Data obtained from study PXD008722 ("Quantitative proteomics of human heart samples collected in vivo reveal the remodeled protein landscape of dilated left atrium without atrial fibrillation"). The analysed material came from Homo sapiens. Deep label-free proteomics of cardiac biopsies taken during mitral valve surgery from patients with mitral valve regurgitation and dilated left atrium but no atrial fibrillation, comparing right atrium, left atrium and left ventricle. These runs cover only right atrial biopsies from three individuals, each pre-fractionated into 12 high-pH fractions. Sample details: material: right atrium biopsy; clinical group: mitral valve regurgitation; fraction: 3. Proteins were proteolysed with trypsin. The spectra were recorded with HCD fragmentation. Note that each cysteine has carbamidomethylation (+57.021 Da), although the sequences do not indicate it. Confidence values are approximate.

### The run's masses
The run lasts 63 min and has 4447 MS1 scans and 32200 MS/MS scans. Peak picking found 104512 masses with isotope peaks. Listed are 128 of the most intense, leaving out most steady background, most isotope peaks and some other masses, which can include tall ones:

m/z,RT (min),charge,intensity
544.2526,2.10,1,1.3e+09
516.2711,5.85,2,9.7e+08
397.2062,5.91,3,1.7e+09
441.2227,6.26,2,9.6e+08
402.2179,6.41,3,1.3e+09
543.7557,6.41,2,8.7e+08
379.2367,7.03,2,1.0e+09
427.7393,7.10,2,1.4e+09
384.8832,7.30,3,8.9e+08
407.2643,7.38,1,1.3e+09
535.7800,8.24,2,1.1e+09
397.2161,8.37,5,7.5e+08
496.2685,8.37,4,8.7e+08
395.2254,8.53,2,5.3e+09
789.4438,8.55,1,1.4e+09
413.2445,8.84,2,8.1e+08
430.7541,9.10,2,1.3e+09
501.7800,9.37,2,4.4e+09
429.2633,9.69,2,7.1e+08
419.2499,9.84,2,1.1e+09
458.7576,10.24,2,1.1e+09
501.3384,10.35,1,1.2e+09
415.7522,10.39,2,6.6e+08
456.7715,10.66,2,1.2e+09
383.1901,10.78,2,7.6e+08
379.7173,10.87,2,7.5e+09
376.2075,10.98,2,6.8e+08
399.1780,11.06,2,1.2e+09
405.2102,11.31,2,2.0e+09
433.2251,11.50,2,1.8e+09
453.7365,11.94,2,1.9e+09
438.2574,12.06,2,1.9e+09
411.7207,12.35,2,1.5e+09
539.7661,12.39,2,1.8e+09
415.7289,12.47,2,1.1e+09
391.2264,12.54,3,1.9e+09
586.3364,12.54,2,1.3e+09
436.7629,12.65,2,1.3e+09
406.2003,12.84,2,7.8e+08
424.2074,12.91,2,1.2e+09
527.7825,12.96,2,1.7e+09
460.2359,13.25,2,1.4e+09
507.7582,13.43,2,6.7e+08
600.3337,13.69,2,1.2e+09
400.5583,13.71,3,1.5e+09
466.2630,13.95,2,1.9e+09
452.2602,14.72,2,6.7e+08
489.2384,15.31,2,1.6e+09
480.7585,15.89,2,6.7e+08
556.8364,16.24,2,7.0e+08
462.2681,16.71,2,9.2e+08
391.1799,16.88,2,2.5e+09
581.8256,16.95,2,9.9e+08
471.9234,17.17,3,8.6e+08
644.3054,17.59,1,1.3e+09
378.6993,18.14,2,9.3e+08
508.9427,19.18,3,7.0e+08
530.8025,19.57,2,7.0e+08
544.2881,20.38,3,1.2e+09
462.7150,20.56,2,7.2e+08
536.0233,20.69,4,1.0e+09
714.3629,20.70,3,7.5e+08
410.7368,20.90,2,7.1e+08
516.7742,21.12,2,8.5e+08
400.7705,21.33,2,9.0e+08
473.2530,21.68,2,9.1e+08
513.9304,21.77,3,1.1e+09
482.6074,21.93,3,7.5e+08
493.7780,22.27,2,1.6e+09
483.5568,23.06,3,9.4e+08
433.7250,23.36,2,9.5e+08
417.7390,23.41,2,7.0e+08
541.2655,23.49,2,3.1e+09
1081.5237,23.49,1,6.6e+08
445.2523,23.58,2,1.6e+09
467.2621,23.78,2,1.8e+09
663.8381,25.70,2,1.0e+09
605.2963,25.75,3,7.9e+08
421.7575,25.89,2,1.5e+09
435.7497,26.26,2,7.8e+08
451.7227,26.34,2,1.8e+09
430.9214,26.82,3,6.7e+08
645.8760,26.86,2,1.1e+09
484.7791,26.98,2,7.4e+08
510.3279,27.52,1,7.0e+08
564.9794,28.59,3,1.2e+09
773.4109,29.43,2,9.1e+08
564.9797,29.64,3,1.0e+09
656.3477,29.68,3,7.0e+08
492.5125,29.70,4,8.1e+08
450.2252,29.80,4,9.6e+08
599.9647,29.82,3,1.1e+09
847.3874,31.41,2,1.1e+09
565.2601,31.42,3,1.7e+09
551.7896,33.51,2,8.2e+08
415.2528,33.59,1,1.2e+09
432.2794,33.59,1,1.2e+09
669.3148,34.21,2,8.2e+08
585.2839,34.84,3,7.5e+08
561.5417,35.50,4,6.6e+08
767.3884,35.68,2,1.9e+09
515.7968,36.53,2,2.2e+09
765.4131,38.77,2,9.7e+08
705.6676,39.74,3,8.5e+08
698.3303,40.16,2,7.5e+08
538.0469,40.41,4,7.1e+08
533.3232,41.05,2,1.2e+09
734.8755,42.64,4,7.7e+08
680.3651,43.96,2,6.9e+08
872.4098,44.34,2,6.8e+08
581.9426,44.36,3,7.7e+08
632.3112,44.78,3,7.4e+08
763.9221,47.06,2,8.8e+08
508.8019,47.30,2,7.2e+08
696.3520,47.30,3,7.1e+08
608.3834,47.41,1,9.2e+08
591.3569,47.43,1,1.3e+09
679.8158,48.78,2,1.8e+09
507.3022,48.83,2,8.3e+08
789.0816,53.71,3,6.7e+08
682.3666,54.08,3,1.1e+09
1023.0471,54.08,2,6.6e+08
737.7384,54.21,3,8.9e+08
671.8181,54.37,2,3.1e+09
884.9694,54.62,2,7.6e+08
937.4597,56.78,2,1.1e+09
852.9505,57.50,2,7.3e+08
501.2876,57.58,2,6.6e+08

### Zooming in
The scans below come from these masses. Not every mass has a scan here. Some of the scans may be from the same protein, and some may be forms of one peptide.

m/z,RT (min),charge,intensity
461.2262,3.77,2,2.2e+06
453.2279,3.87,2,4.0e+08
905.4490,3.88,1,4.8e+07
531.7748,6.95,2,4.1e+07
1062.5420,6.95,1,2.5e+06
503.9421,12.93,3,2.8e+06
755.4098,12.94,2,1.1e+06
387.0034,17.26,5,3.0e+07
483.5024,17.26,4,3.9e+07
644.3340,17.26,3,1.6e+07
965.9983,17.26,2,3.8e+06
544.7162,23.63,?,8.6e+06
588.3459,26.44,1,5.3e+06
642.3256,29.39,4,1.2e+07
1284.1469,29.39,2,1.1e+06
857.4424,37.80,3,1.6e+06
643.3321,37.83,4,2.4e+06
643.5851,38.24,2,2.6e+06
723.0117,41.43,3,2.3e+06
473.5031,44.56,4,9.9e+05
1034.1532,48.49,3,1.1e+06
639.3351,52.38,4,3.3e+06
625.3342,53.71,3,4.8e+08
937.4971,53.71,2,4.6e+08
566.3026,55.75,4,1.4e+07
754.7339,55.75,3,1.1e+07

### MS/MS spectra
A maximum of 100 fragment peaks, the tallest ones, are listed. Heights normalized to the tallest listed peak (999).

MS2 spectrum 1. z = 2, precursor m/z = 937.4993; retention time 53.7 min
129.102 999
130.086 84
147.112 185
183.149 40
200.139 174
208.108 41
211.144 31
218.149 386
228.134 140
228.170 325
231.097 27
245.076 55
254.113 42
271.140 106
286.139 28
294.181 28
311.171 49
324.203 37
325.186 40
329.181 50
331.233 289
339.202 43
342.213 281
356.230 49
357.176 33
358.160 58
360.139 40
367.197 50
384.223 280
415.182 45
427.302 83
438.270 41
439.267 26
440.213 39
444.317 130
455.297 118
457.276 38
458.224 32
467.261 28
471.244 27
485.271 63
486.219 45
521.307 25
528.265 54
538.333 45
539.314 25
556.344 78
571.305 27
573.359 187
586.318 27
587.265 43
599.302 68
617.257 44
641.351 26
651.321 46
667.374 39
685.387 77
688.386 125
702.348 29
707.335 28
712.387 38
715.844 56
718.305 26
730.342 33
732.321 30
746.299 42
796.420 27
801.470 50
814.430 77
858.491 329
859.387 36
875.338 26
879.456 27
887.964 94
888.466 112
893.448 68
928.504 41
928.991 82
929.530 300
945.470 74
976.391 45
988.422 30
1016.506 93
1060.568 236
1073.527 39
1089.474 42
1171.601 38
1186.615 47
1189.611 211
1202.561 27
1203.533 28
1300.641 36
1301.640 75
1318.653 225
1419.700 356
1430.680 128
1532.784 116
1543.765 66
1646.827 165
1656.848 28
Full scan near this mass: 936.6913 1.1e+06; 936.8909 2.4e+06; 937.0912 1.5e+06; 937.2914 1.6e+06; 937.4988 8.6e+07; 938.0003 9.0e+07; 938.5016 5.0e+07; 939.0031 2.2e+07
Possible identities:
- VKNLTEEMAGLDEIIAK (confident, 99%)
From: Myosin-6 (MYH6, P13533) (or a close relative)
Peaks accounted for: y1-H2O (129.102), y1-NH3 (130.086), y1 (147.112), y2-H2O (200.139), b2-NH3 (211.144), y2 (218.149), int. NL (228.134), b2 (228.170), int. TE (231.097), int. DE (245.076), int. GLD (286.139), int. NLT-H2O (311.171), b3-H2O (324.203), b3-NH3 (325.186), int. NLT (329.181), y3 (331.233), b3 (342.213), int. KNL (356.230), int. AGLD (357.176), int. LDE (358.160), int. TEE (360.139), int. GLDE (415.182), a4 (427.302), b4-NH3 (438.270), y4 (444.317), b4 (455.297), int. KNLT (457.276), int. NLTE (458.224), int. LDEI (471.244), b10-H2O²⁺ (528.265), b5-H2O (538.333), b5-NH3 (539.314), b5 (556.344), y5 (573.359), b12²⁺ (651.321), b6-H2O (667.374), b6 (685.387), y6 (688.386), b13-NH3²⁺ (707.335), b13²⁺ (715.844), b7-H2O (796.420), y7 (801.470), b7 (814.430), y8 (858.491), y16-NH3²⁺ (879.456), y16²⁺ (887.964), y16²⁺ 13C (888.466), parent-NH3²⁺ (928.991), y9 (929.530), b8 (945.470), b9 (1016.506), y10 (1060.568), b10 (1073.527), y11-H2O (1171.601), b11 (1186.615), y11 (1189.611), y12-H2O (1300.641), b12 (1301.640), y12 (1318.653), y13 (1419.700), b13 (1430.680), y14 (1532.784), b14 (1543.765), y15 (1646.827), b15 (1656.848)

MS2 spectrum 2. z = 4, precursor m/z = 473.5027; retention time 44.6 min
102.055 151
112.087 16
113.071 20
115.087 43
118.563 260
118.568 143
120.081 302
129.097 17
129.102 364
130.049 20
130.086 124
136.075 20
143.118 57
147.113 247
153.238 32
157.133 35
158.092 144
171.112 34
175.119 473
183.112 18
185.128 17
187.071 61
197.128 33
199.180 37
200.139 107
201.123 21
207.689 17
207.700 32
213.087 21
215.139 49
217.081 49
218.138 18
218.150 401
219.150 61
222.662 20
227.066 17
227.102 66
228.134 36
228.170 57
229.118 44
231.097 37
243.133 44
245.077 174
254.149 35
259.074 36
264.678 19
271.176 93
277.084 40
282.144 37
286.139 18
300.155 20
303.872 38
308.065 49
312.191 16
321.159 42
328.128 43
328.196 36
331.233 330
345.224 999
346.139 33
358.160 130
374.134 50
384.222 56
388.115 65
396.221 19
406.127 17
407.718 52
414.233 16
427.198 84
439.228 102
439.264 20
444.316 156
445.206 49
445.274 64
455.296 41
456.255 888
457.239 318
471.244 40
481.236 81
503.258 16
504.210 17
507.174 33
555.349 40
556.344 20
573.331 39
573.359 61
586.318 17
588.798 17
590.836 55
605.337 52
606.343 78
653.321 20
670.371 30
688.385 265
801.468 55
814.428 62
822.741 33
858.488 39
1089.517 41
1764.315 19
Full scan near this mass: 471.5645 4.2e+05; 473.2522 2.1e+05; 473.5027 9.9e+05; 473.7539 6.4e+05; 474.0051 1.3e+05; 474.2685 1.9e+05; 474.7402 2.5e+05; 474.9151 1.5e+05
Possible identities:
- VKNLTEEM[Oxidation]AGLDEIIAK picked at isotope +1 (confident, 99%)
From: Myosin-6 (MYH6, P13533) (or a close relative)
Peaks accounted for: E immonium (102.055), y1-H2O (129.102), y1-NH3 (130.086), y1 (147.113), y2-H2O (200.139), y2-NH3 (201.123), y2 (218.150), y4²⁺ (222.662), b2 (228.170), int. GLD (286.139), y3 (331.233), int. LDE (358.160), int. EEM[Oxidation]-H2O (388.115), int. EEM[Oxidation] (406.127), b7²⁺ (407.718), y4 (444.316), b4 (455.296), int. LDEI (471.244), b8²⁺ (481.236), int. TEEM[Oxidation] (507.174), y5-H2O (555.349), b5 (556.344), y5 (573.359), y6-H2O (670.371), y6 (688.385), y7 (801.468), b7 (814.428), y8 (858.488), b10 (1089.517)

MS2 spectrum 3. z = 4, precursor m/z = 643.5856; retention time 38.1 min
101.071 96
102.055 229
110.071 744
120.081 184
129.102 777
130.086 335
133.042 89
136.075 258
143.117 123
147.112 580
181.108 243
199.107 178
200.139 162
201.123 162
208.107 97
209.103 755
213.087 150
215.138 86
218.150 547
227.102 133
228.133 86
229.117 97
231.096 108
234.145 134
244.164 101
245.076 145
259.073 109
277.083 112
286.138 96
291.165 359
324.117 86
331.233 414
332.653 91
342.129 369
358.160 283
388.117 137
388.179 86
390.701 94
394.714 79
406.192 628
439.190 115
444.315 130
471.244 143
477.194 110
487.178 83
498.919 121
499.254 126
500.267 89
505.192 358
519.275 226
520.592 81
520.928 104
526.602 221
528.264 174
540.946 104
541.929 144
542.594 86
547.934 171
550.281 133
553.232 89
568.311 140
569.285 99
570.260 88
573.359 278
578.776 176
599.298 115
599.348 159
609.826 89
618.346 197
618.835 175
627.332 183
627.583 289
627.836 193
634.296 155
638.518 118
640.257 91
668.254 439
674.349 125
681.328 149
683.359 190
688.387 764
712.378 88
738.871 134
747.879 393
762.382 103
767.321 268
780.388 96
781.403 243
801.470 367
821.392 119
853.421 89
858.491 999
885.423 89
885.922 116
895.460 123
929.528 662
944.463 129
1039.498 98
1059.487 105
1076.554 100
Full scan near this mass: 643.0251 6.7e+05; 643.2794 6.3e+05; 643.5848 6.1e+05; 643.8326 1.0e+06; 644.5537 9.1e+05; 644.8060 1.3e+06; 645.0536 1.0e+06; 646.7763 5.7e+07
Possible identities:
- HATENKVKNLTEEM[Oxidation]AGLDEIIAK picked at isotope +1 (confident, 99%)
From: Myosin-6 (MYH6, P13533) (or a close relative)
Peaks accounted for: E immonium (102.055), H immonium (110.071), y1-H2O (129.102), y1-NH3 (130.086), y1 (147.112), a2 (181.108), y2-H2O (200.139), y2-NH3 (201.123), b2 (209.103), int. TE-H2O (213.087), int. LT (215.138), y2 (218.150), int. NL (228.133), int. LD (229.117), int. TE (231.096), int. DE (245.076), int. EM[Oxidation]-H2O (259.073), int. EM[Oxidation] (277.083), int. GLD (286.138), y3 (331.233), b6-NH3²⁺ (332.653), int. LDE (358.160), b7²⁺ (390.701), b4 (439.190), y4 (444.315), int. LDEI (471.244), b13³⁺ (498.919), b13³⁺ 13C (499.254), b14³⁺ (547.934), b5 (553.232), b10²⁺ (568.311), y5 (573.359), b11-H2O²⁺ (609.826), b11²⁺ (618.835), parent-CH4SO⁴⁺ (627.332), parent-CH4SO⁴⁺ 13C (627.583), parent-CH4SO⁴⁺ 13C2 (627.836), b12-H2O²⁺ (674.349), b6 (681.328), b12²⁺ (683.359), y6 (688.387), b13-H2O²⁺ (738.871), b13²⁺ (747.879), b7-H2O (762.382), b7 (780.388), y7 (801.470), b14²⁺ (821.392), y8 (858.491), b16²⁺ (885.423), b16²⁺ 13C (885.922), y9 (929.528), y10 (1076.554)

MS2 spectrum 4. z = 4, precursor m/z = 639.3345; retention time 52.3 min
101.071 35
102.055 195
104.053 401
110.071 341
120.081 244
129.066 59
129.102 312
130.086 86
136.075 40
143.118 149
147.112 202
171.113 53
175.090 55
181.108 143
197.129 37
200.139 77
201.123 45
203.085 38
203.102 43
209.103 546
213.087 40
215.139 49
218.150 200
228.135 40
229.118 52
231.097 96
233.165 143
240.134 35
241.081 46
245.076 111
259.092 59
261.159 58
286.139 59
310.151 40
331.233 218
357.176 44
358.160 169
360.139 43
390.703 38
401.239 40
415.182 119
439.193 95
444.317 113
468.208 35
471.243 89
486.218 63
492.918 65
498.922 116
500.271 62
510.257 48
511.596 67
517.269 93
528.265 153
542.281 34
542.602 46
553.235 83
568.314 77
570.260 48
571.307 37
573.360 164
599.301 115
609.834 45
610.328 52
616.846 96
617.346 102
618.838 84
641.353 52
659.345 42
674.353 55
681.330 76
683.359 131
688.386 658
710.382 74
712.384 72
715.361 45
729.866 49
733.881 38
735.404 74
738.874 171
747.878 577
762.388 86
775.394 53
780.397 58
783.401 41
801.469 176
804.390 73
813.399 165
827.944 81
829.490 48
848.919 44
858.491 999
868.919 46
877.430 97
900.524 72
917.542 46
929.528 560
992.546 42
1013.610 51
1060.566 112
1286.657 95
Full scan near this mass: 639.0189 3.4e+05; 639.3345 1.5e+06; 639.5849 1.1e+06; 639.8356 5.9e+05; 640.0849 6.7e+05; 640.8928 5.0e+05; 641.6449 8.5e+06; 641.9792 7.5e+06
Against scan 1, this peptide measures about 680.32 Da heavier. The peaks in common include that scan's y3, y4, y5, y6, y7, y8, y9 and y10.
Possible identities:
- HATENKVKNLTEEMAGLDEIIAK (confident, 99%)
From: Myosin-6 (MYH6, P13533) (or a close relative)
Peaks accounted for: int. AG-CO (101.071), E immonium (102.055), M immonium (104.053), H immonium (110.071), int. AG (129.066), y1-H2O (129.102), y1-NH3 (130.086), int. GL-CO (143.118), y1 (147.112), int. GL (171.113), int. MA-CO (175.090), a2 (181.108), int. LT-H2O (197.129), y2-H2O (200.139), y2-NH3 (201.123), int. MA (203.085), int. TE-CO (203.102), b2 (209.103), int. TE-H2O (213.087), int. LT (215.139), y2 (218.150), int. NL (228.135), int. LD (229.118), int. TE (231.097), int. EE-H2O (241.081), int. DE (245.076), int. EE (259.092), int. GLD (286.139), b3 (310.151), y3 (331.233), int. AGLD (357.176), int. LDE (358.160), int. TEE (360.139), b7²⁺ (390.703), y7²⁺ (401.239), int. GLDE (415.182), b4 (439.193), y4 (444.317), int. LDEI (471.243), b13³⁺ (498.922), b14³⁺ (542.602), b5 (553.235), b10²⁺ (568.314), y5 (573.360), b11-H2O²⁺ (609.834), b11-NH3²⁺ (610.328), b11²⁺ (618.838), b12-H2O²⁺ (674.353), b6 (681.330), b12²⁺ (683.359), y6 (688.386), b13-H2O²⁺ (738.874), b13²⁺ (747.878), b7-H2O (762.388), b7 (780.397), y7 (801.469), b14-H2O²⁺ (804.390), b14²⁺ (813.399), b15²⁺ (848.919), y8 (858.491), b16-NH3²⁺ (868.919), b16²⁺ (877.430), y9 (929.528), y18-H2O²⁺ (992.546), y10 (1060.566)

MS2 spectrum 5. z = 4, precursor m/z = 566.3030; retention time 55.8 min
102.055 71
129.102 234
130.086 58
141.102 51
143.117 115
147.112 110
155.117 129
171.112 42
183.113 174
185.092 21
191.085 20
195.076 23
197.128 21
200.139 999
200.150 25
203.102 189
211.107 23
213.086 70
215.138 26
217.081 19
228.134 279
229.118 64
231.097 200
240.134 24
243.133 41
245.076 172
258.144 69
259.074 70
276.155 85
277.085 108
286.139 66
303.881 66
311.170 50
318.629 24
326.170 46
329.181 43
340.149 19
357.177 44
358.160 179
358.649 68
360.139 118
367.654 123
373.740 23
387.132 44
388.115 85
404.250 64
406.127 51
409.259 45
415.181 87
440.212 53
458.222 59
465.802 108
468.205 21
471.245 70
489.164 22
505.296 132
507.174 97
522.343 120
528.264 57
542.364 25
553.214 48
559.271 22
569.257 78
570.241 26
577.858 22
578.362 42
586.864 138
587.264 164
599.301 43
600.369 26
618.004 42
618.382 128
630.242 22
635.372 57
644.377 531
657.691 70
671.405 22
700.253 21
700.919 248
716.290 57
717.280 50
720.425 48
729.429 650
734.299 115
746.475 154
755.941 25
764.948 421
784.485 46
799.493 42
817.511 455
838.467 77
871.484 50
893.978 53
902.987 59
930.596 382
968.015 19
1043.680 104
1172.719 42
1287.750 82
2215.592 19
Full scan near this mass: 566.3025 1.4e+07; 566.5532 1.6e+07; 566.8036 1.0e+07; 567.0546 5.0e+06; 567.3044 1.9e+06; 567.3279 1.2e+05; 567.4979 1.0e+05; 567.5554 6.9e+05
Possible identities:
- NLTEEM[Oxidation]AGLDEIIAKLTKEK (confident, 99%)
From: Myosin-6 (MYH6, P13533) (or a close relative)
Peaks accounted for: E immonium (102.055), y1-H2O (129.102), y1-NH3 (130.086), int. GL-CO (143.117), y1 (147.112), int. GL (171.112), int. LT-H2O (197.128), a2 (200.139), int. TE-CO (203.102), b2-NH3 (211.107), int. TE-H2O (213.086), int. LT (215.138), int. DE-CO (217.081), b2 (228.134), int. LD (229.118), int. TE (231.097), int. EI (243.133), int. DE (245.076), y2-H2O (258.144), int. EM[Oxidation]-H2O (259.074), y2 (276.155), int. EM[Oxidation] (277.085), int. GLD (286.139), b3-H2O (311.170), b3 (329.181), int. LDE-H2O (340.149), int. AGLD (357.177), int. LDE (358.160), int. TEE (360.139), y6²⁺ (373.740), int. EEM[Oxidation]-H2O (388.115), y3 (404.250), int. EEM[Oxidation] (406.127), y7²⁺ (409.259), int. GLDE (415.181), b4-H2O (440.212), b4 (458.222), y8²⁺ (465.802), int. LDEI (471.245), y4 (505.296), int. TEEM[Oxidation] (507.174), y9²⁺ (522.343), a5 (559.271), b5-H2O (569.257), b5-NH3 (570.241), y10-H2O²⁺ (577.858), y10²⁺ (586.864), b5 (587.264), y5-H2O (600.369), y5 (618.382), y11-H2O²⁺ (635.372), y11²⁺ (644.377), y12²⁺ (700.919), b6-H2O (716.290), b6-NH3 (717.280), y13-H2O²⁺ (720.425), y13²⁺ (729.429), b6 (734.299), y6 (746.475), y14-H2O²⁺ (755.941), y14²⁺ (764.948), y7-H2O (799.493), y7 (817.511), y15²⁺ (838.467), y16-H2O²⁺ (893.978), y16²⁺ (902.987), y8 (930.596), y9 (1043.680), y10 (1172.719), y11 (1287.750)

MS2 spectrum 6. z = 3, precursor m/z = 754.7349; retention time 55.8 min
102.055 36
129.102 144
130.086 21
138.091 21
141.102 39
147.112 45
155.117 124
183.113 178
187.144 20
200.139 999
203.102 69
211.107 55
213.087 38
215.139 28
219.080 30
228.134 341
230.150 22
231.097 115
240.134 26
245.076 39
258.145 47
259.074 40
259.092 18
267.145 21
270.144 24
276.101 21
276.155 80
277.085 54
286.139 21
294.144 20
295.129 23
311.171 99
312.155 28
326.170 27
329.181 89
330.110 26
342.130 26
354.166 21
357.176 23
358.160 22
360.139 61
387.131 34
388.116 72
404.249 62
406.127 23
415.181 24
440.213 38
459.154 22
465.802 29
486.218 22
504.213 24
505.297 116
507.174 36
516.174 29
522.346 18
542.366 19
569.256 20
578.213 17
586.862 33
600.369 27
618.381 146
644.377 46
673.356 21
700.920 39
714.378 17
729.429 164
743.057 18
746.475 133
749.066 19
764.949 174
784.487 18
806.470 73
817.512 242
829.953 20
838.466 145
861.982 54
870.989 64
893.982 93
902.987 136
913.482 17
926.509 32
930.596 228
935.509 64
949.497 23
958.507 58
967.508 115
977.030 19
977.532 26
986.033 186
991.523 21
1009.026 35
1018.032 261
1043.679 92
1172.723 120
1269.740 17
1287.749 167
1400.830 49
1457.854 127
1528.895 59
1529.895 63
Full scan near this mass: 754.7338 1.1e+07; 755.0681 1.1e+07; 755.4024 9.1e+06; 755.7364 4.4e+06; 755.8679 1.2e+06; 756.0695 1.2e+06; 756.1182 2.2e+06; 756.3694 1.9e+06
The same neutral mass as scan 5, at another charge and at about the same time. Shared peaks include scan 5's y10²⁺, y11, y11²⁺, y12²⁺, y13²⁺, y14²⁺, y15²⁺ and y16²⁺.
Possible identities:
- NLTEEM[Oxidation]AGLDEIIAKLTKEK (confident, 99%)
From: Myosin-6 (MYH6, P13533) (or a close relative)
Peaks accounted for: E immonium (102.055), y1-H2O (129.102), y1-NH3 (130.086), y1 (147.112), int. LT-CO (187.144), a2 (200.139), int. TE-CO (203.102), b2-NH3 (211.107), int. TE-H2O (213.087), int. LT (215.139), int. M[Oxidation]A (219.080), b2 (228.134), int. TK (230.150), int. TE (231.097), int. DE (245.076), y2-H2O (258.145), int. EM[Oxidation]-H2O (259.074), int. EE (259.092), int. M[Oxidation]AG (276.101), y2 (276.155), int. EM[Oxidation] (277.085), int. GLD (286.139), b3-H2O (311.171), b3-NH3 (312.155), b3 (329.181), int. TEE-H2O (342.130), int. AGLD (357.176), int. LDE (358.160), int. TEE (360.139), int. EEM[Oxidation]-H2O (388.116), y3 (404.249), int. EEM[Oxidation] (406.127), int. GLDE (415.181), b4-H2O (440.213), y8²⁺ (465.802), y4 (505.297), int. TEEM[Oxidation] (507.174), y9²⁺ (522.346), b5-H2O (569.256), y10²⁺ (586.862), y5-H2O (600.369), y5 (618.381), y11²⁺ (644.377), y12²⁺ (700.920), y13²⁺ (729.429), y6 (746.475), y14²⁺ (764.949), y15-CH4SO²⁺ (806.470), y7 (817.512), y15-NH3²⁺ (829.953), y15²⁺ (838.466), y16-CH4SO²⁺ (870.989), y16-H2O²⁺ (893.982), y16²⁺ (902.987), y8 (930.596), y17-CH4SO²⁺ (935.509), y17-H2O²⁺ (958.507), y17²⁺ (967.508), y18-CH4SO²⁺ (986.033), y18-H2O²⁺ (1009.026), y18²⁺ (1018.032), y9 (1043.679), y10 (1172.723), y11-H2O (1269.740), y11 (1287.749), y12 (1400.830), y13 (1457.854), y14 (1528.895), y14 13C (1529.895)

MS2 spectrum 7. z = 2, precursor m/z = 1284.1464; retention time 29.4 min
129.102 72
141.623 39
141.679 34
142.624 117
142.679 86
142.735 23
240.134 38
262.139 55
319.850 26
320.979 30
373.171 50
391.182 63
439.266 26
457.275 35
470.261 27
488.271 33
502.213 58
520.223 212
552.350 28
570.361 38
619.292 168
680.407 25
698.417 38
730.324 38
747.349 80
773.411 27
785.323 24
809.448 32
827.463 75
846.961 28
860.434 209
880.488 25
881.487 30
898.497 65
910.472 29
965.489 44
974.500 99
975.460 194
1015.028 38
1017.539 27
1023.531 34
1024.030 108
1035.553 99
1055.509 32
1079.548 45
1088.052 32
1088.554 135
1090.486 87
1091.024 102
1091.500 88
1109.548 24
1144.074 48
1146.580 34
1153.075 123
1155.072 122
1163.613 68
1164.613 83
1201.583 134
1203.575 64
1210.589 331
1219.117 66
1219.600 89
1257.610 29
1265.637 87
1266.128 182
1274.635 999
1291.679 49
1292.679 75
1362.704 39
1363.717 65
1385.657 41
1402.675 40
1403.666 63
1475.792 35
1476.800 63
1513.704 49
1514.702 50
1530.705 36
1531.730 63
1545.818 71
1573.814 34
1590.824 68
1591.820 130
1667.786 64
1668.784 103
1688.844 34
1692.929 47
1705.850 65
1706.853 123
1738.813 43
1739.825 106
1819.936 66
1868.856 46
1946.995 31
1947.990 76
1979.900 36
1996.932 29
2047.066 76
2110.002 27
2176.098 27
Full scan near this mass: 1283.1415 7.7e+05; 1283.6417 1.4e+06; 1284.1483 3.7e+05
Possible identities:
- EKKALQEAHQQALDDLQVEEDK picked at isotope +2 (fairly confident, 95%)
From: Myosin-6 (MYH6, P13533)
Peaks accounted for: y1-H2O (129.102), b2-H2O (240.134), y2 (262.139), y3-H2O (373.171), y3 (391.182), b4-H2O (439.266), b4 (457.275), int. LQVE (470.261), y4-H2O (502.213), y4 (520.223), b5-H2O (552.350), b5 (570.361), y5 (619.292), b6-H2O (680.407), b6 (698.417), y6-NH3 (730.324), y6 (747.349), b7-H2O (809.448), b7 (827.463), y7 (860.434), b8-H2O (880.488), b8-H2O 13C (881.487), b8 (898.497), b17-NH3²⁺ (965.489), y8 (975.460), b9-H2O (1017.539), b18²⁺ (1023.531), b18²⁺ 13C (1024.030), b9 (1035.553), b19-NH3²⁺ (1079.548), b19²⁺ (1088.052), b19²⁺ 13C (1088.554), y9 (1090.486), b10-NH3 (1146.580), b10 (1163.613), b10 13C (1164.613), b21-NH3²⁺ (1201.583), y10 (1203.575), b11 (1291.679), b11 13C (1292.679), b12 (1362.704), b12 13C (1363.717), y12 (1402.675), y12 13C (1403.666), b13 (1475.792), b13 13C (1476.800), y13-NH3 (1513.704), y13-NH3 13C (1514.702), b14 (1590.824), b14 13C (1591.820), y14 (1667.786), y14 13C (1668.784), b15 (1705.850), b15 13C (1706.853), y15 (1738.813), y15 13C (1739.825), b17 (1946.995), b17 13C (1947.990)

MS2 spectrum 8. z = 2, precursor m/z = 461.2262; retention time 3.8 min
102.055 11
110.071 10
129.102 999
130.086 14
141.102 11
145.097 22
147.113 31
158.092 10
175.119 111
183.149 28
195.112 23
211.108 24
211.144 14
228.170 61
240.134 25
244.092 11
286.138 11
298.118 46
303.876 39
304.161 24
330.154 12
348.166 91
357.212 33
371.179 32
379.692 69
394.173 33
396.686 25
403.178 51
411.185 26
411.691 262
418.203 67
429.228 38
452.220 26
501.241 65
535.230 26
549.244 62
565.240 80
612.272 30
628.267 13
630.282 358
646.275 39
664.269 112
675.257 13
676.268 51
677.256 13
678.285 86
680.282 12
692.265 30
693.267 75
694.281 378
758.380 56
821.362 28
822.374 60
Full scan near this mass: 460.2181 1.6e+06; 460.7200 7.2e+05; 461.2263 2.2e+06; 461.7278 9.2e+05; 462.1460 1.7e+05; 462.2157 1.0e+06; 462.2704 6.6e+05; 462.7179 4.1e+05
Possible identities:
- VKEM[Oxidation]NER (confident, 99%)
From: Myosin-6 (MYH6, P13533) (or a close relative)
Peaks accounted for: E immonium (102.055), y1-NH3 (158.092), y1 (175.119), b2-NH3 (211.144), b2 (228.170), y2 (304.161), b3 (357.212), y6-CH4SO²⁺ (379.692), y6-NH3²⁺ (403.178), y6²⁺ (411.691), y3 (418.203), parent-CH4SO²⁺ (429.228), parent-H2O²⁺ (452.220), y4-CH4SO (501.241), y4 (565.240), y5-CH4SO (630.282), y5-H2O (676.268), y5-NH3 (677.256), y5 (694.281), y6-CH4SO (758.380), y6 (822.374)

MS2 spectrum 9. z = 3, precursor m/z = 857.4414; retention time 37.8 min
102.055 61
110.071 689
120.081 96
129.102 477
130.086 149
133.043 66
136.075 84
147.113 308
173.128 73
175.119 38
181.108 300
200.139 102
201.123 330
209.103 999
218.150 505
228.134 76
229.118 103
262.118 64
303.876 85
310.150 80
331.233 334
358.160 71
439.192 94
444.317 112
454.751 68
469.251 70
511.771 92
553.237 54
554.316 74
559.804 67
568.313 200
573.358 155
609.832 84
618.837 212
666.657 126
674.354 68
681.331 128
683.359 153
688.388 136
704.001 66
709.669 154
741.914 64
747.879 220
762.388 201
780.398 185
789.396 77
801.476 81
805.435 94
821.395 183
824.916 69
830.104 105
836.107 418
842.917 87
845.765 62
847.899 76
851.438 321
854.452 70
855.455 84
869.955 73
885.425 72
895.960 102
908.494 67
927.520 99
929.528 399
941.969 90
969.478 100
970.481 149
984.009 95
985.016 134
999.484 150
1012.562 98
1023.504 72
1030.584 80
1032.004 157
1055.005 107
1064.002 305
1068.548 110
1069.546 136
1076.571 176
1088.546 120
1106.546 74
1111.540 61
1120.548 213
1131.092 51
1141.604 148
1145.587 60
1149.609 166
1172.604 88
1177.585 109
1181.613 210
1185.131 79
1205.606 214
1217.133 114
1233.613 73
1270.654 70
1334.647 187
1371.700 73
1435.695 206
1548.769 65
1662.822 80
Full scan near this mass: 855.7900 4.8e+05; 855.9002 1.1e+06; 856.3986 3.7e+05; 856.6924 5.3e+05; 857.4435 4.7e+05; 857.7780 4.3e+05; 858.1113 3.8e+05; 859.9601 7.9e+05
Against scan 4, this peptide measures about 15.99 Da heavier. Shared peaks include that scan's y1, y2, y3, y4, y5, y6, y7 and y9. Moved by the same mass, divided by the ion's charge: that scan's b14²⁺ to 821.395, b16²⁺ to 885.425, y10 to 1076.571.
Possible identities:
- HATENKVKNLTEEM[Oxidation]AGLDEIIAK (confident, 99%)
From: Myosin-6 (MYH6, P13533) (or a close relative)
Peaks accounted for: E immonium (102.055), H immonium (110.071), y1-H2O (129.102), y1-NH3 (130.086), y1 (147.113), a2 (181.108), y2-H2O (200.139), y2-NH3 (201.123), b2 (209.103), y2 (218.150), int. NL (228.134), int. LD (229.118), b3 (310.150), y3 (331.233), int. LDE (358.160), b4 (439.192), y4 (444.317), b8²⁺ (454.751), b9²⁺ (511.771), b5 (553.237), b10-NH3²⁺ (559.804), b10²⁺ (568.313), y5 (573.358), b11-H2O²⁺ (609.832), b11²⁺ (618.837), b12-H2O²⁺ (674.354), b6 (681.331), b12²⁺ (683.359), y6 (688.388), b13²⁺ (747.879), b7-H2O (762.388), b7 (780.398), y7 (801.476), b14²⁺ (821.395), parent-CH4SO³⁺ (836.107), parent-H2O³⁺ (851.438), b16²⁺ (885.425), y16²⁺ (895.960), b8 (908.494), y9 (929.528), b17²⁺ (941.969), b18²⁺ (999.484), y10-CH4SO (1012.562), b19-H2O²⁺ (1055.005), b19²⁺ (1064.002), y10 (1076.571), b20-H2O²⁺ (1111.540), b20²⁺ (1120.548), y20²⁺ (1131.092), y11-CH4SO (1141.604), y21-CH4SO²⁺ (1149.609), y21-H2O²⁺ (1172.604), y21²⁺ (1181.613), y22-CH4SO²⁺ (1185.131), y11 (1205.606), y22²⁺ (1217.133), y12-CH4SO (1270.654), y12 (1334.647), y13-CH4SO (1371.700), y13 (1435.695), y14 (1548.769), y15 (1662.822)

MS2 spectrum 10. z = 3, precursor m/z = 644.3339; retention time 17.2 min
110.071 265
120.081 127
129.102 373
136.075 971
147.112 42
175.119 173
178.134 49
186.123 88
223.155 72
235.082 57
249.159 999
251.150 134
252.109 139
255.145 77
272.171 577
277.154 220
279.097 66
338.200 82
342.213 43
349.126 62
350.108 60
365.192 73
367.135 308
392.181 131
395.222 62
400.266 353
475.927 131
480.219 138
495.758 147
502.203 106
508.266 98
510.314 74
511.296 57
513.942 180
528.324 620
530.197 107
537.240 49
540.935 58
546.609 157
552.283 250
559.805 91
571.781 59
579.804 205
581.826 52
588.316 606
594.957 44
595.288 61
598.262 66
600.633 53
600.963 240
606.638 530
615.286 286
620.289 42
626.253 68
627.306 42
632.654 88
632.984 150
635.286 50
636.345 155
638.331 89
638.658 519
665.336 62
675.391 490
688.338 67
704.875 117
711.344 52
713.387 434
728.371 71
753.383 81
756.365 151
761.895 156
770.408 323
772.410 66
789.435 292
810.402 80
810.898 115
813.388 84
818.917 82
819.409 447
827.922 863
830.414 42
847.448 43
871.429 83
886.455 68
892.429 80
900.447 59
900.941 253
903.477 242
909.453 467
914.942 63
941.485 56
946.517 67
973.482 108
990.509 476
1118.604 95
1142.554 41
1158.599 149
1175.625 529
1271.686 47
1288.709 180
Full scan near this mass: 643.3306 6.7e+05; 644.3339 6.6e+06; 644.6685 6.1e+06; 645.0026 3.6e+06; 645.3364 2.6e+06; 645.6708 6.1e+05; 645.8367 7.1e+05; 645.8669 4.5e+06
Possible identities:
- LYDNHLGKSNNFQKPR (confident, 99%)
From: Myosin-6 (MYH6, P13533)
Peaks accounted for: H immonium (110.071), F immonium (120.081), Y immonium (136.075), y1 (175.119), int. GK (186.123), int. HL-CO (223.155), a2 (249.159), int. HL (251.150), int. NH (252.109), y2-NH3 (255.145), y2 (272.171), b2 (277.154), int. YD (279.097), y5²⁺ (338.200), int. NHL (365.192), int. DNH (367.135), b3 (392.181), y6²⁺ (395.222), y3 (400.266), int. DNHL (480.219), y8²⁺ (495.758), y4-H2O (510.314), y4-NH3 (511.296), y13³⁺ (513.942), y4 (528.324), int. YDNH (530.197), y14³⁺ (552.283), y9²⁺ (559.805), b10²⁺ (571.781), y10-NH3²⁺ (579.804), y10²⁺ (588.316), y15³⁺ (606.638), b11-NH3²⁺ (620.289), b5-NH3 (626.253), y11-NH3²⁺ (636.345), parent-H2O³⁺ (638.331), parent-NH3³⁺ (638.658), y5 (675.391), y12-NH3²⁺ (704.875), y12²⁺ (713.387), a6 (728.371), b6 (756.365), y13-NH3²⁺ (761.895), y13²⁺ (770.408), y6-NH3 (772.410), y6 (789.435), b7 (813.388), y14-H2O²⁺ (818.917), y14-NH3²⁺ (819.409), y14²⁺ (827.922), b14²⁺ (830.414), y7-NH3 (886.455), y15-H2O²⁺ (900.447), y15-NH3²⁺ (900.941), y7 (903.477), y15²⁺ (909.453), b8 (941.485), y8-NH3 (973.482), y8 (990.509), y9 (1118.604), b10 (1142.554), y10-NH3 (1158.599), y10 (1175.625), y11-NH3 (1271.686), y11 (1288.709)

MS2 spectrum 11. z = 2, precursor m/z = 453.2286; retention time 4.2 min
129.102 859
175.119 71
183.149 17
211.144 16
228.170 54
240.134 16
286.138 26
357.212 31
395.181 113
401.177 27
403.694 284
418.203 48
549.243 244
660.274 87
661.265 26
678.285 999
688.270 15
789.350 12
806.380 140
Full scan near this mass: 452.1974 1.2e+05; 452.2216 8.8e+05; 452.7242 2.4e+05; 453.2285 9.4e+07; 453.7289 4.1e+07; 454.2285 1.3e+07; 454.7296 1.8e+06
Relative to scan 8, this peptide measures about 16.00 Da lighter. Shared peaks include scan 8's b2, b3, y1 and y3. Moved by the same mass, divided by the ion's charge: scan 8's y4 to 549.243, y5 to 678.285, y6 to 806.380, y6²⁺ to 403.694.
Possible identities:
- VKEMNER (confident, 99%)
From: Myosin-6 (MYH6, P13533) (or a close relative)
Peaks accounted for: y1 (175.119), b2-NH3 (211.144), b2 (228.170), b3 (357.212), y6-NH3²⁺ (395.181), y3-NH3 (401.177), y6²⁺ (403.694), y3 (418.203), y4 (549.243), y5-H2O (660.274), y5-NH3 (661.265), y5 (678.285), y6-NH3 (789.350), y6 (806.380)

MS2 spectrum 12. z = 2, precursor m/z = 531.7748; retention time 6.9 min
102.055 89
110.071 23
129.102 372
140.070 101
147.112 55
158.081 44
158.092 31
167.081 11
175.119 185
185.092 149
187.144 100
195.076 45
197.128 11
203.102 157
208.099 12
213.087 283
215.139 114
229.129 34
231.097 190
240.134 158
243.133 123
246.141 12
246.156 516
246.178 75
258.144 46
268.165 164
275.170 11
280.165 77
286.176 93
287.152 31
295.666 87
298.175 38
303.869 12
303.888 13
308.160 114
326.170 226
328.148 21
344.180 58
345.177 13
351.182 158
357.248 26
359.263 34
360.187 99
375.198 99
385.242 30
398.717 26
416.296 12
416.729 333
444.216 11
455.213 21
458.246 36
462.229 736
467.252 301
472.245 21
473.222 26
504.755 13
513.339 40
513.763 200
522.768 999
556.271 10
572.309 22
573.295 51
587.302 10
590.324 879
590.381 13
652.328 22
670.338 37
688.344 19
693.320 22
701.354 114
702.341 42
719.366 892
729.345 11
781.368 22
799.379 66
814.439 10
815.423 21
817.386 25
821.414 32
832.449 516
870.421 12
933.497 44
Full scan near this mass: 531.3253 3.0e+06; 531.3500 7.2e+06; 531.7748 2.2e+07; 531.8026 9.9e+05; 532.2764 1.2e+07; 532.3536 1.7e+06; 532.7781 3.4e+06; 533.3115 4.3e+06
Possible identities:
- ETLEKSEAR (confident, 99%)
From: Myosin-6 (MYH6, P13533)
Peaks accounted for: a1 (102.055), y1-NH3 (158.092), y1 (175.119), int. TL-CO (187.144), int. TL-H2O (197.128), a2 (203.102), b2-H2O (213.087), int. TL (215.139), y2-NH3 (229.129), b2 (231.097), int. EK-H2O (240.134), int. LE (243.133), y2 (246.156), int. EK (258.144), y5-NH3²⁺ (287.152), y5²⁺ (295.666), b3-H2O (326.170), b3 (344.180), int. EKS (345.177), y6-H2O²⁺ (351.182), y6²⁺ (360.187), y3 (375.198), y7²⁺ (416.729), y4-H2O (444.216), b4-H2O (455.213), y8-H2O²⁺ (458.246), y4 (462.229), y8²⁺ (467.252), b4 (473.222), parent-H2O²⁺ (522.768), y5-H2O (572.309), y5-NH3 (573.295), y5 (590.324), b6-H2O (670.338), b6 (688.344), y6-H2O (701.354), y6-NH3 (702.341), y6 (719.366), b7-H2O (799.379), y7-H2O (814.439), y7-NH3 (815.423), b7 (817.386), y7 (832.449), b8-H2O (870.421), y8 (933.497)

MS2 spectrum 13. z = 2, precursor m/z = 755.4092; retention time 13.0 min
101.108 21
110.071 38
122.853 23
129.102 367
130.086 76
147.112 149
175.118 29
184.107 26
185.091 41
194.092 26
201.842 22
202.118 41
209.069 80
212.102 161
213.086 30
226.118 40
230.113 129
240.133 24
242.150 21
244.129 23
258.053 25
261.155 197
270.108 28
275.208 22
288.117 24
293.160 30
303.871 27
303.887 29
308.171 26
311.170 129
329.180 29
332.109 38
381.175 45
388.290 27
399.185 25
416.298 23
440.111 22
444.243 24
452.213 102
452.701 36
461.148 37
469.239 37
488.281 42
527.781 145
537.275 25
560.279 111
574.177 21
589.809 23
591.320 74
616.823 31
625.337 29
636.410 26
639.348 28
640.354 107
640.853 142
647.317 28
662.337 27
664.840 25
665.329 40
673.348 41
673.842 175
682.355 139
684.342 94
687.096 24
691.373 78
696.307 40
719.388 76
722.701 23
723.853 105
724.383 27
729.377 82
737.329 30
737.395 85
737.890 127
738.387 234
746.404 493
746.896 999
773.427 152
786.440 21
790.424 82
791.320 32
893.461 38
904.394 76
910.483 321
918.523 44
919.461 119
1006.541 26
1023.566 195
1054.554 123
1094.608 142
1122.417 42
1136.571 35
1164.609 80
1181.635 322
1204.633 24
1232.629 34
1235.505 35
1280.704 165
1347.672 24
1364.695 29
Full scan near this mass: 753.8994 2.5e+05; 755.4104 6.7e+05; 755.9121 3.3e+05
Possible identities:
- QTVSALHRENLNK (confident, 99%)
From: Myosin-6 (MYH6, P13533) (or a close relative)
Peaks accounted for: K immonium (101.108), H immonium (110.071), y1-H2O (129.102), y1-NH3 (130.086), y1 (147.112), a2 (202.118), b2-H2O (212.102), b2-NH3 (213.086), b2 (230.113), y2-NH3 (244.129), y2 (261.155), b3-H2O (311.170), b3 (329.180), b4-NH3 (399.185), b5-H2O (469.239), y4 (488.281), b10-NH3²⁺ (560.279), y10²⁺ (591.320), b11-NH3²⁺ (616.823), b11²⁺ (625.337), y11²⁺ (640.853), b12-H2O²⁺ (673.348), b12-NH3²⁺ (673.842), b12²⁺ (682.355), y12²⁺ (691.373), b7-H2O (719.388), b7 (737.395), parent-H2O²⁺ (746.404), parent-NH3²⁺ (746.896), y6 (773.427), y7-NH3 (893.461), y7 (910.483), y8-NH3 (1006.541), y8 (1023.566), y9 (1094.608), b10 (1136.571), y10-NH3 (1164.609), y10 (1181.635), b11-NH3 (1232.629), y11 (1280.704)

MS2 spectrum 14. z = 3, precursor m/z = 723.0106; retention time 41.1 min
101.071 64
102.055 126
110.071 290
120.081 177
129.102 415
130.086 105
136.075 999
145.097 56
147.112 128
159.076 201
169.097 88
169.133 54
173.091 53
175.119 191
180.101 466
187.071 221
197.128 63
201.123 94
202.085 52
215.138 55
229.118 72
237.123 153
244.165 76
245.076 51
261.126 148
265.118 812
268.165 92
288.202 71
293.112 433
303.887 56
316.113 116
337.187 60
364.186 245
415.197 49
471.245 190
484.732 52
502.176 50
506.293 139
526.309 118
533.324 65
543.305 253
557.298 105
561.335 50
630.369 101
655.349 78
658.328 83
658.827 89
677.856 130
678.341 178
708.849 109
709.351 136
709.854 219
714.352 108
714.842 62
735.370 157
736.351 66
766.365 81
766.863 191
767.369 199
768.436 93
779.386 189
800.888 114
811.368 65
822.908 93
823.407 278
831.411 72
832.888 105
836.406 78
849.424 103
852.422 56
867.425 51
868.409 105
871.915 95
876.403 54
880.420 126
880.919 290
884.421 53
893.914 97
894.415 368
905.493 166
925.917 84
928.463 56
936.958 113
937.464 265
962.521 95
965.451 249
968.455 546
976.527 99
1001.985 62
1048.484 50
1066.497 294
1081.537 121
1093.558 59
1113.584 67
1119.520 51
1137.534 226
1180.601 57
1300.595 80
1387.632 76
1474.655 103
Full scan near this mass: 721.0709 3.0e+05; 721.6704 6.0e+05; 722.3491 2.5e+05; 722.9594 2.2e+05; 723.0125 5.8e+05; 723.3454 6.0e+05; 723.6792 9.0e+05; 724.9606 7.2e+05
Possible identities:
- LM[Oxidation]ATLFSSYATADTGDSGKSK (confident, 99%)
From: Myosin-6 (MYH6, P13533)
Peaks accounted for: F immonium (120.081), y1-H2O (129.102), y1-NH3 (130.086), Y immonium (136.075), y1 (147.112), b2-CH4SO (197.128), b2 (261.126), b3-CH4SO (268.165), b4-H2O (415.197), y5 (506.293), y7 (678.341), y8 (779.386), y16²⁺ (811.368), b8 (867.425), y9-H2O (876.403), y9 (894.415), y10 (965.451), y11-H2O (1048.484), y11 (1066.497), y12-H2O (1119.520), y12 (1137.534), y13 (1300.595), y14 (1387.632), y15 (1474.655)

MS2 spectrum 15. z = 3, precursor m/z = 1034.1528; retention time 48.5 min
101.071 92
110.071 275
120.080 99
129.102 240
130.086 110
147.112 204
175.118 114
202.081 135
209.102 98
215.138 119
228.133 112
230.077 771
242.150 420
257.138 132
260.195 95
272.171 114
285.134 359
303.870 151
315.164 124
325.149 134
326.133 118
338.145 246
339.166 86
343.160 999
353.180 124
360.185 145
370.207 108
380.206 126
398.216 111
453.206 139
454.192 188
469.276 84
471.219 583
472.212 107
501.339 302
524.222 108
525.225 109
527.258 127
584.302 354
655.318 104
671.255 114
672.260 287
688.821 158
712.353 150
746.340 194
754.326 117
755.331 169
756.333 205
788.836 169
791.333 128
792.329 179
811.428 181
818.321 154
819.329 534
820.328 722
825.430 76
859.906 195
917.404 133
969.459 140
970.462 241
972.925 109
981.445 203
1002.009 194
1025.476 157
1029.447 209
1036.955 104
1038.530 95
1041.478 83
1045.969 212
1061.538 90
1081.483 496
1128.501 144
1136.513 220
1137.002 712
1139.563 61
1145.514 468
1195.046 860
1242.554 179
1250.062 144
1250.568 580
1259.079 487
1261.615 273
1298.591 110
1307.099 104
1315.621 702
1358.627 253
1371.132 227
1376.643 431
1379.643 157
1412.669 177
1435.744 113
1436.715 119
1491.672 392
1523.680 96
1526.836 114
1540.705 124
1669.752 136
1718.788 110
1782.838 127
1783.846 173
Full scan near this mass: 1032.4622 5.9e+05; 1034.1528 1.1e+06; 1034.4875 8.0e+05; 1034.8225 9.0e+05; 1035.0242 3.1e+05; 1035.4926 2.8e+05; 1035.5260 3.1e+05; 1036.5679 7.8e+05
Possible identities:
- NDLQLQVQAEQDNLN[Deamidated]DAEERCDQLIK (confident, 99%)
From: Myosin-6 (MYH6, P13533)
Peaks accounted for: Q immonium (101.071), y1-H2O (129.102), y1-NH3 (130.086), y1 (147.112), a2 (202.081), int. QV (228.133), b2 (230.077), int. LQ (242.150), y2 (260.195), a3 (315.164), b3-H2O (325.149), b3-NH3 (326.133), b3 (343.160), int. QLQ (370.207), b4-H2O (453.206), b4-NH3 (454.192), int. QLQV (469.276), b4 (471.219), y4 (501.339), b5 (584.302), y11²⁺ (688.821), b6 (712.353), y12²⁺ (746.340), b7 (811.428), y14²⁺ (859.906), y16-NH3²⁺ (972.925), y16²⁺ (981.445), y17-H2O²⁺ (1036.955), y17²⁺ (1045.969), y8 (1061.538), y18²⁺ (1081.483), y19-H2O²⁺ (1136.513), y19-NH3²⁺ (1137.002), b10 (1139.563), y19²⁺ (1145.514), y20²⁺ (1195.046), y21-H2O²⁺ (1250.062), y21-NH3²⁺ (1250.568), y21²⁺ (1259.079), y10 (1261.615), y22-NH3²⁺ (1307.099), y22²⁺ (1315.621), y11-H2O (1358.627), y23-NH3²⁺ (1371.132), y11 (1376.643), y23²⁺ (1379.643), y12 (1491.672), y14 (1718.788)

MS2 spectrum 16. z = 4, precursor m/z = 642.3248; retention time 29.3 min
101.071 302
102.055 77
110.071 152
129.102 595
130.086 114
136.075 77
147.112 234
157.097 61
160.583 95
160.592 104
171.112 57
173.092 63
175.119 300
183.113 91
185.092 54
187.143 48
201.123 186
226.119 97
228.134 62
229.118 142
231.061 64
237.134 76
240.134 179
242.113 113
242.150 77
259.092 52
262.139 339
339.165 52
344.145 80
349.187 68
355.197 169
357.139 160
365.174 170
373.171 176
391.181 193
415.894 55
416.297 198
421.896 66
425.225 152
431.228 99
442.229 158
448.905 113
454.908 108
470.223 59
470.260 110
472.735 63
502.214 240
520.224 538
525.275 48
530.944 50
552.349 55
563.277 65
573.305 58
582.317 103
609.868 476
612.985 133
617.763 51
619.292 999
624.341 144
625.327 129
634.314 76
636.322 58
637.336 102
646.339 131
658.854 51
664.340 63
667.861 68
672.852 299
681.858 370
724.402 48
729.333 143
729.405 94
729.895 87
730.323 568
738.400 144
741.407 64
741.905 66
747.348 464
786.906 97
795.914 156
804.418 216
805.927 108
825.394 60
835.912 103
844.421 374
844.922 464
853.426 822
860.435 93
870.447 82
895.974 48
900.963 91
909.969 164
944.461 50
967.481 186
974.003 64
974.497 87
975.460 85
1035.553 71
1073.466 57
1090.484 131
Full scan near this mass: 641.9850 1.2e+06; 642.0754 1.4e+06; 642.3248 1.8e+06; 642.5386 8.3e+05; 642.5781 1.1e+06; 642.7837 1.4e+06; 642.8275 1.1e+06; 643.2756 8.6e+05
Possible identities:
- EKKALQEAHQQALDDLQVEEDK picked at isotope +1 (confident, 99%)
From: Myosin-6 (MYH6, P13533)
Peaks accounted for: Q immonium (101.071), a1 (102.055), H immonium (110.071), y1-H2O (129.102), y1-NH3 (130.086), y1 (147.112), int. LD-CO (201.123), int. QV (228.134), int. LD (229.118), int. DD (231.061), b2-H2O (240.134), int. LQ (242.150), int. EE (259.092), y2 (262.139), int. LDD (344.145), y6-H2O²⁺ (365.174), y3-H2O (373.171), y3 (391.181), b11³⁺ (431.228), int. ALQE (442.229), b12³⁺ (454.908), int. LQVE (470.260), y4-H2O (502.214), y4 (520.224), b14³⁺ (530.944), b5-H2O (552.349), b10-H2O²⁺ (573.305), y5 (619.292), b11-H2O²⁺ (637.336), b11²⁺ (646.339), b12-H2O²⁺ (672.852), b12²⁺ (681.858), y6-H2O (729.333), y6-NH3 (730.323), b13²⁺ (738.400), y6 (747.348), b14-H2O²⁺ (786.906), b14²⁺ (795.914), y14-H2O²⁺ (825.394), b15-H2O²⁺ (844.421), b15-NH3²⁺ (844.922), b15²⁺ (853.426), y7 (860.435), b16-H2O²⁺ (900.963), b16²⁺ (909.969), b17²⁺ (974.003), b17²⁺ 13C (974.497), y8 (975.460), b9 (1035.553), y9-NH3 (1073.466), y9 (1090.484)

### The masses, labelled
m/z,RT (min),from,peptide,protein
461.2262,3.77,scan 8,VKEM[Oxidation]NER,MYH6 (or a close relative)
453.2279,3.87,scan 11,VKEMNER,MYH6 (or a close relative)
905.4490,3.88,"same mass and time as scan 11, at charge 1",VKEMNER,MYH6 (or a close relative)
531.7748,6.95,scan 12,ETLEKSEAR,MYH6
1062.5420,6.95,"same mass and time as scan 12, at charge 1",ETLEKSEAR,MYH6
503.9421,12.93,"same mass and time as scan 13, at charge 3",QTVSALHRENLNK,MYH6 (or a close relative)
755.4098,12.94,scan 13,QTVSALHRENLNK,MYH6 (or a close relative)
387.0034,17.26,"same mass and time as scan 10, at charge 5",LYDNHLGKSNNFQKPR,MYH6
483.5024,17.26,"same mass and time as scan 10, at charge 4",LYDNHLGKSNNFQKPR,MYH6
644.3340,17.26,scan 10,LYDNHLGKSNNFQKPR,MYH6
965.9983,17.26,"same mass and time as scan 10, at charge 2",LYDNHLGKSNNFQKPR,MYH6
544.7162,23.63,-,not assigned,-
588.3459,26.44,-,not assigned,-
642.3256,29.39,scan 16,EKKALQEAHQQALDDLQVEEDK picked at isotope +1,MYH6
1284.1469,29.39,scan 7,EKKALQEAHQQALDDLQVEEDK picked at isotope +2,MYH6
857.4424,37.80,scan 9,HATENKVKNLTEEM[Oxidation]AGLDEIIAK,MYH6 (or a close relative)
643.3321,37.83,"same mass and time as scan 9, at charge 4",HATENKVKNLTEEM[Oxidation]AGLDEIIAK,MYH6 (or a close relative)
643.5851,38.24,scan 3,HATENKVKNLTEEM[Oxidation]AGLDEIIAK picked at isotope +1,MYH6 (or a close relative)
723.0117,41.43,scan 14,LM[Oxidation]ATLFSSYATADTGDSGKSK,MYH6
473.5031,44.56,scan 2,VKNLTEEM[Oxidation]AGLDEIIAK picked at isotope +1,MYH6 (or a close relative)
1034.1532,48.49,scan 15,NDLQLQVQAEQDNLN[Deamidated]DAEERCDQLIK,MYH6
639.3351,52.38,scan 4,HATENKVKNLTEEMAGLDEIIAK,MYH6 (or a close relative)
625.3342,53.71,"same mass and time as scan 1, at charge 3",VKNLTEEMAGLDEIIAK,MYH6 (or a close relative)
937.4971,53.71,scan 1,VKNLTEEMAGLDEIIAK,MYH6 (or a close relative)
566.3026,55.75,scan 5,NLTEEM[Oxidation]AGLDEIIAKLTKEK,MYH6 (or a close relative)
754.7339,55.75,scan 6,NLTEEM[Oxidation]AGLDEIIAKLTKEK,MYH6 (or a close relative)

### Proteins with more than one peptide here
- Scans 1, 2, 3, 4, 5, 6, 7, 8, 9, 10, 11, 12, 13, 14, 15 and 16: 10 peptides of Myosin-6 (MYH6, P13533). These scans cover residues 553-568, 617-637, 647-659, 863-871, 887-912, 921-927 and 971-1018 of its 1939 residues. 5 of the peptides could also come from a close relative.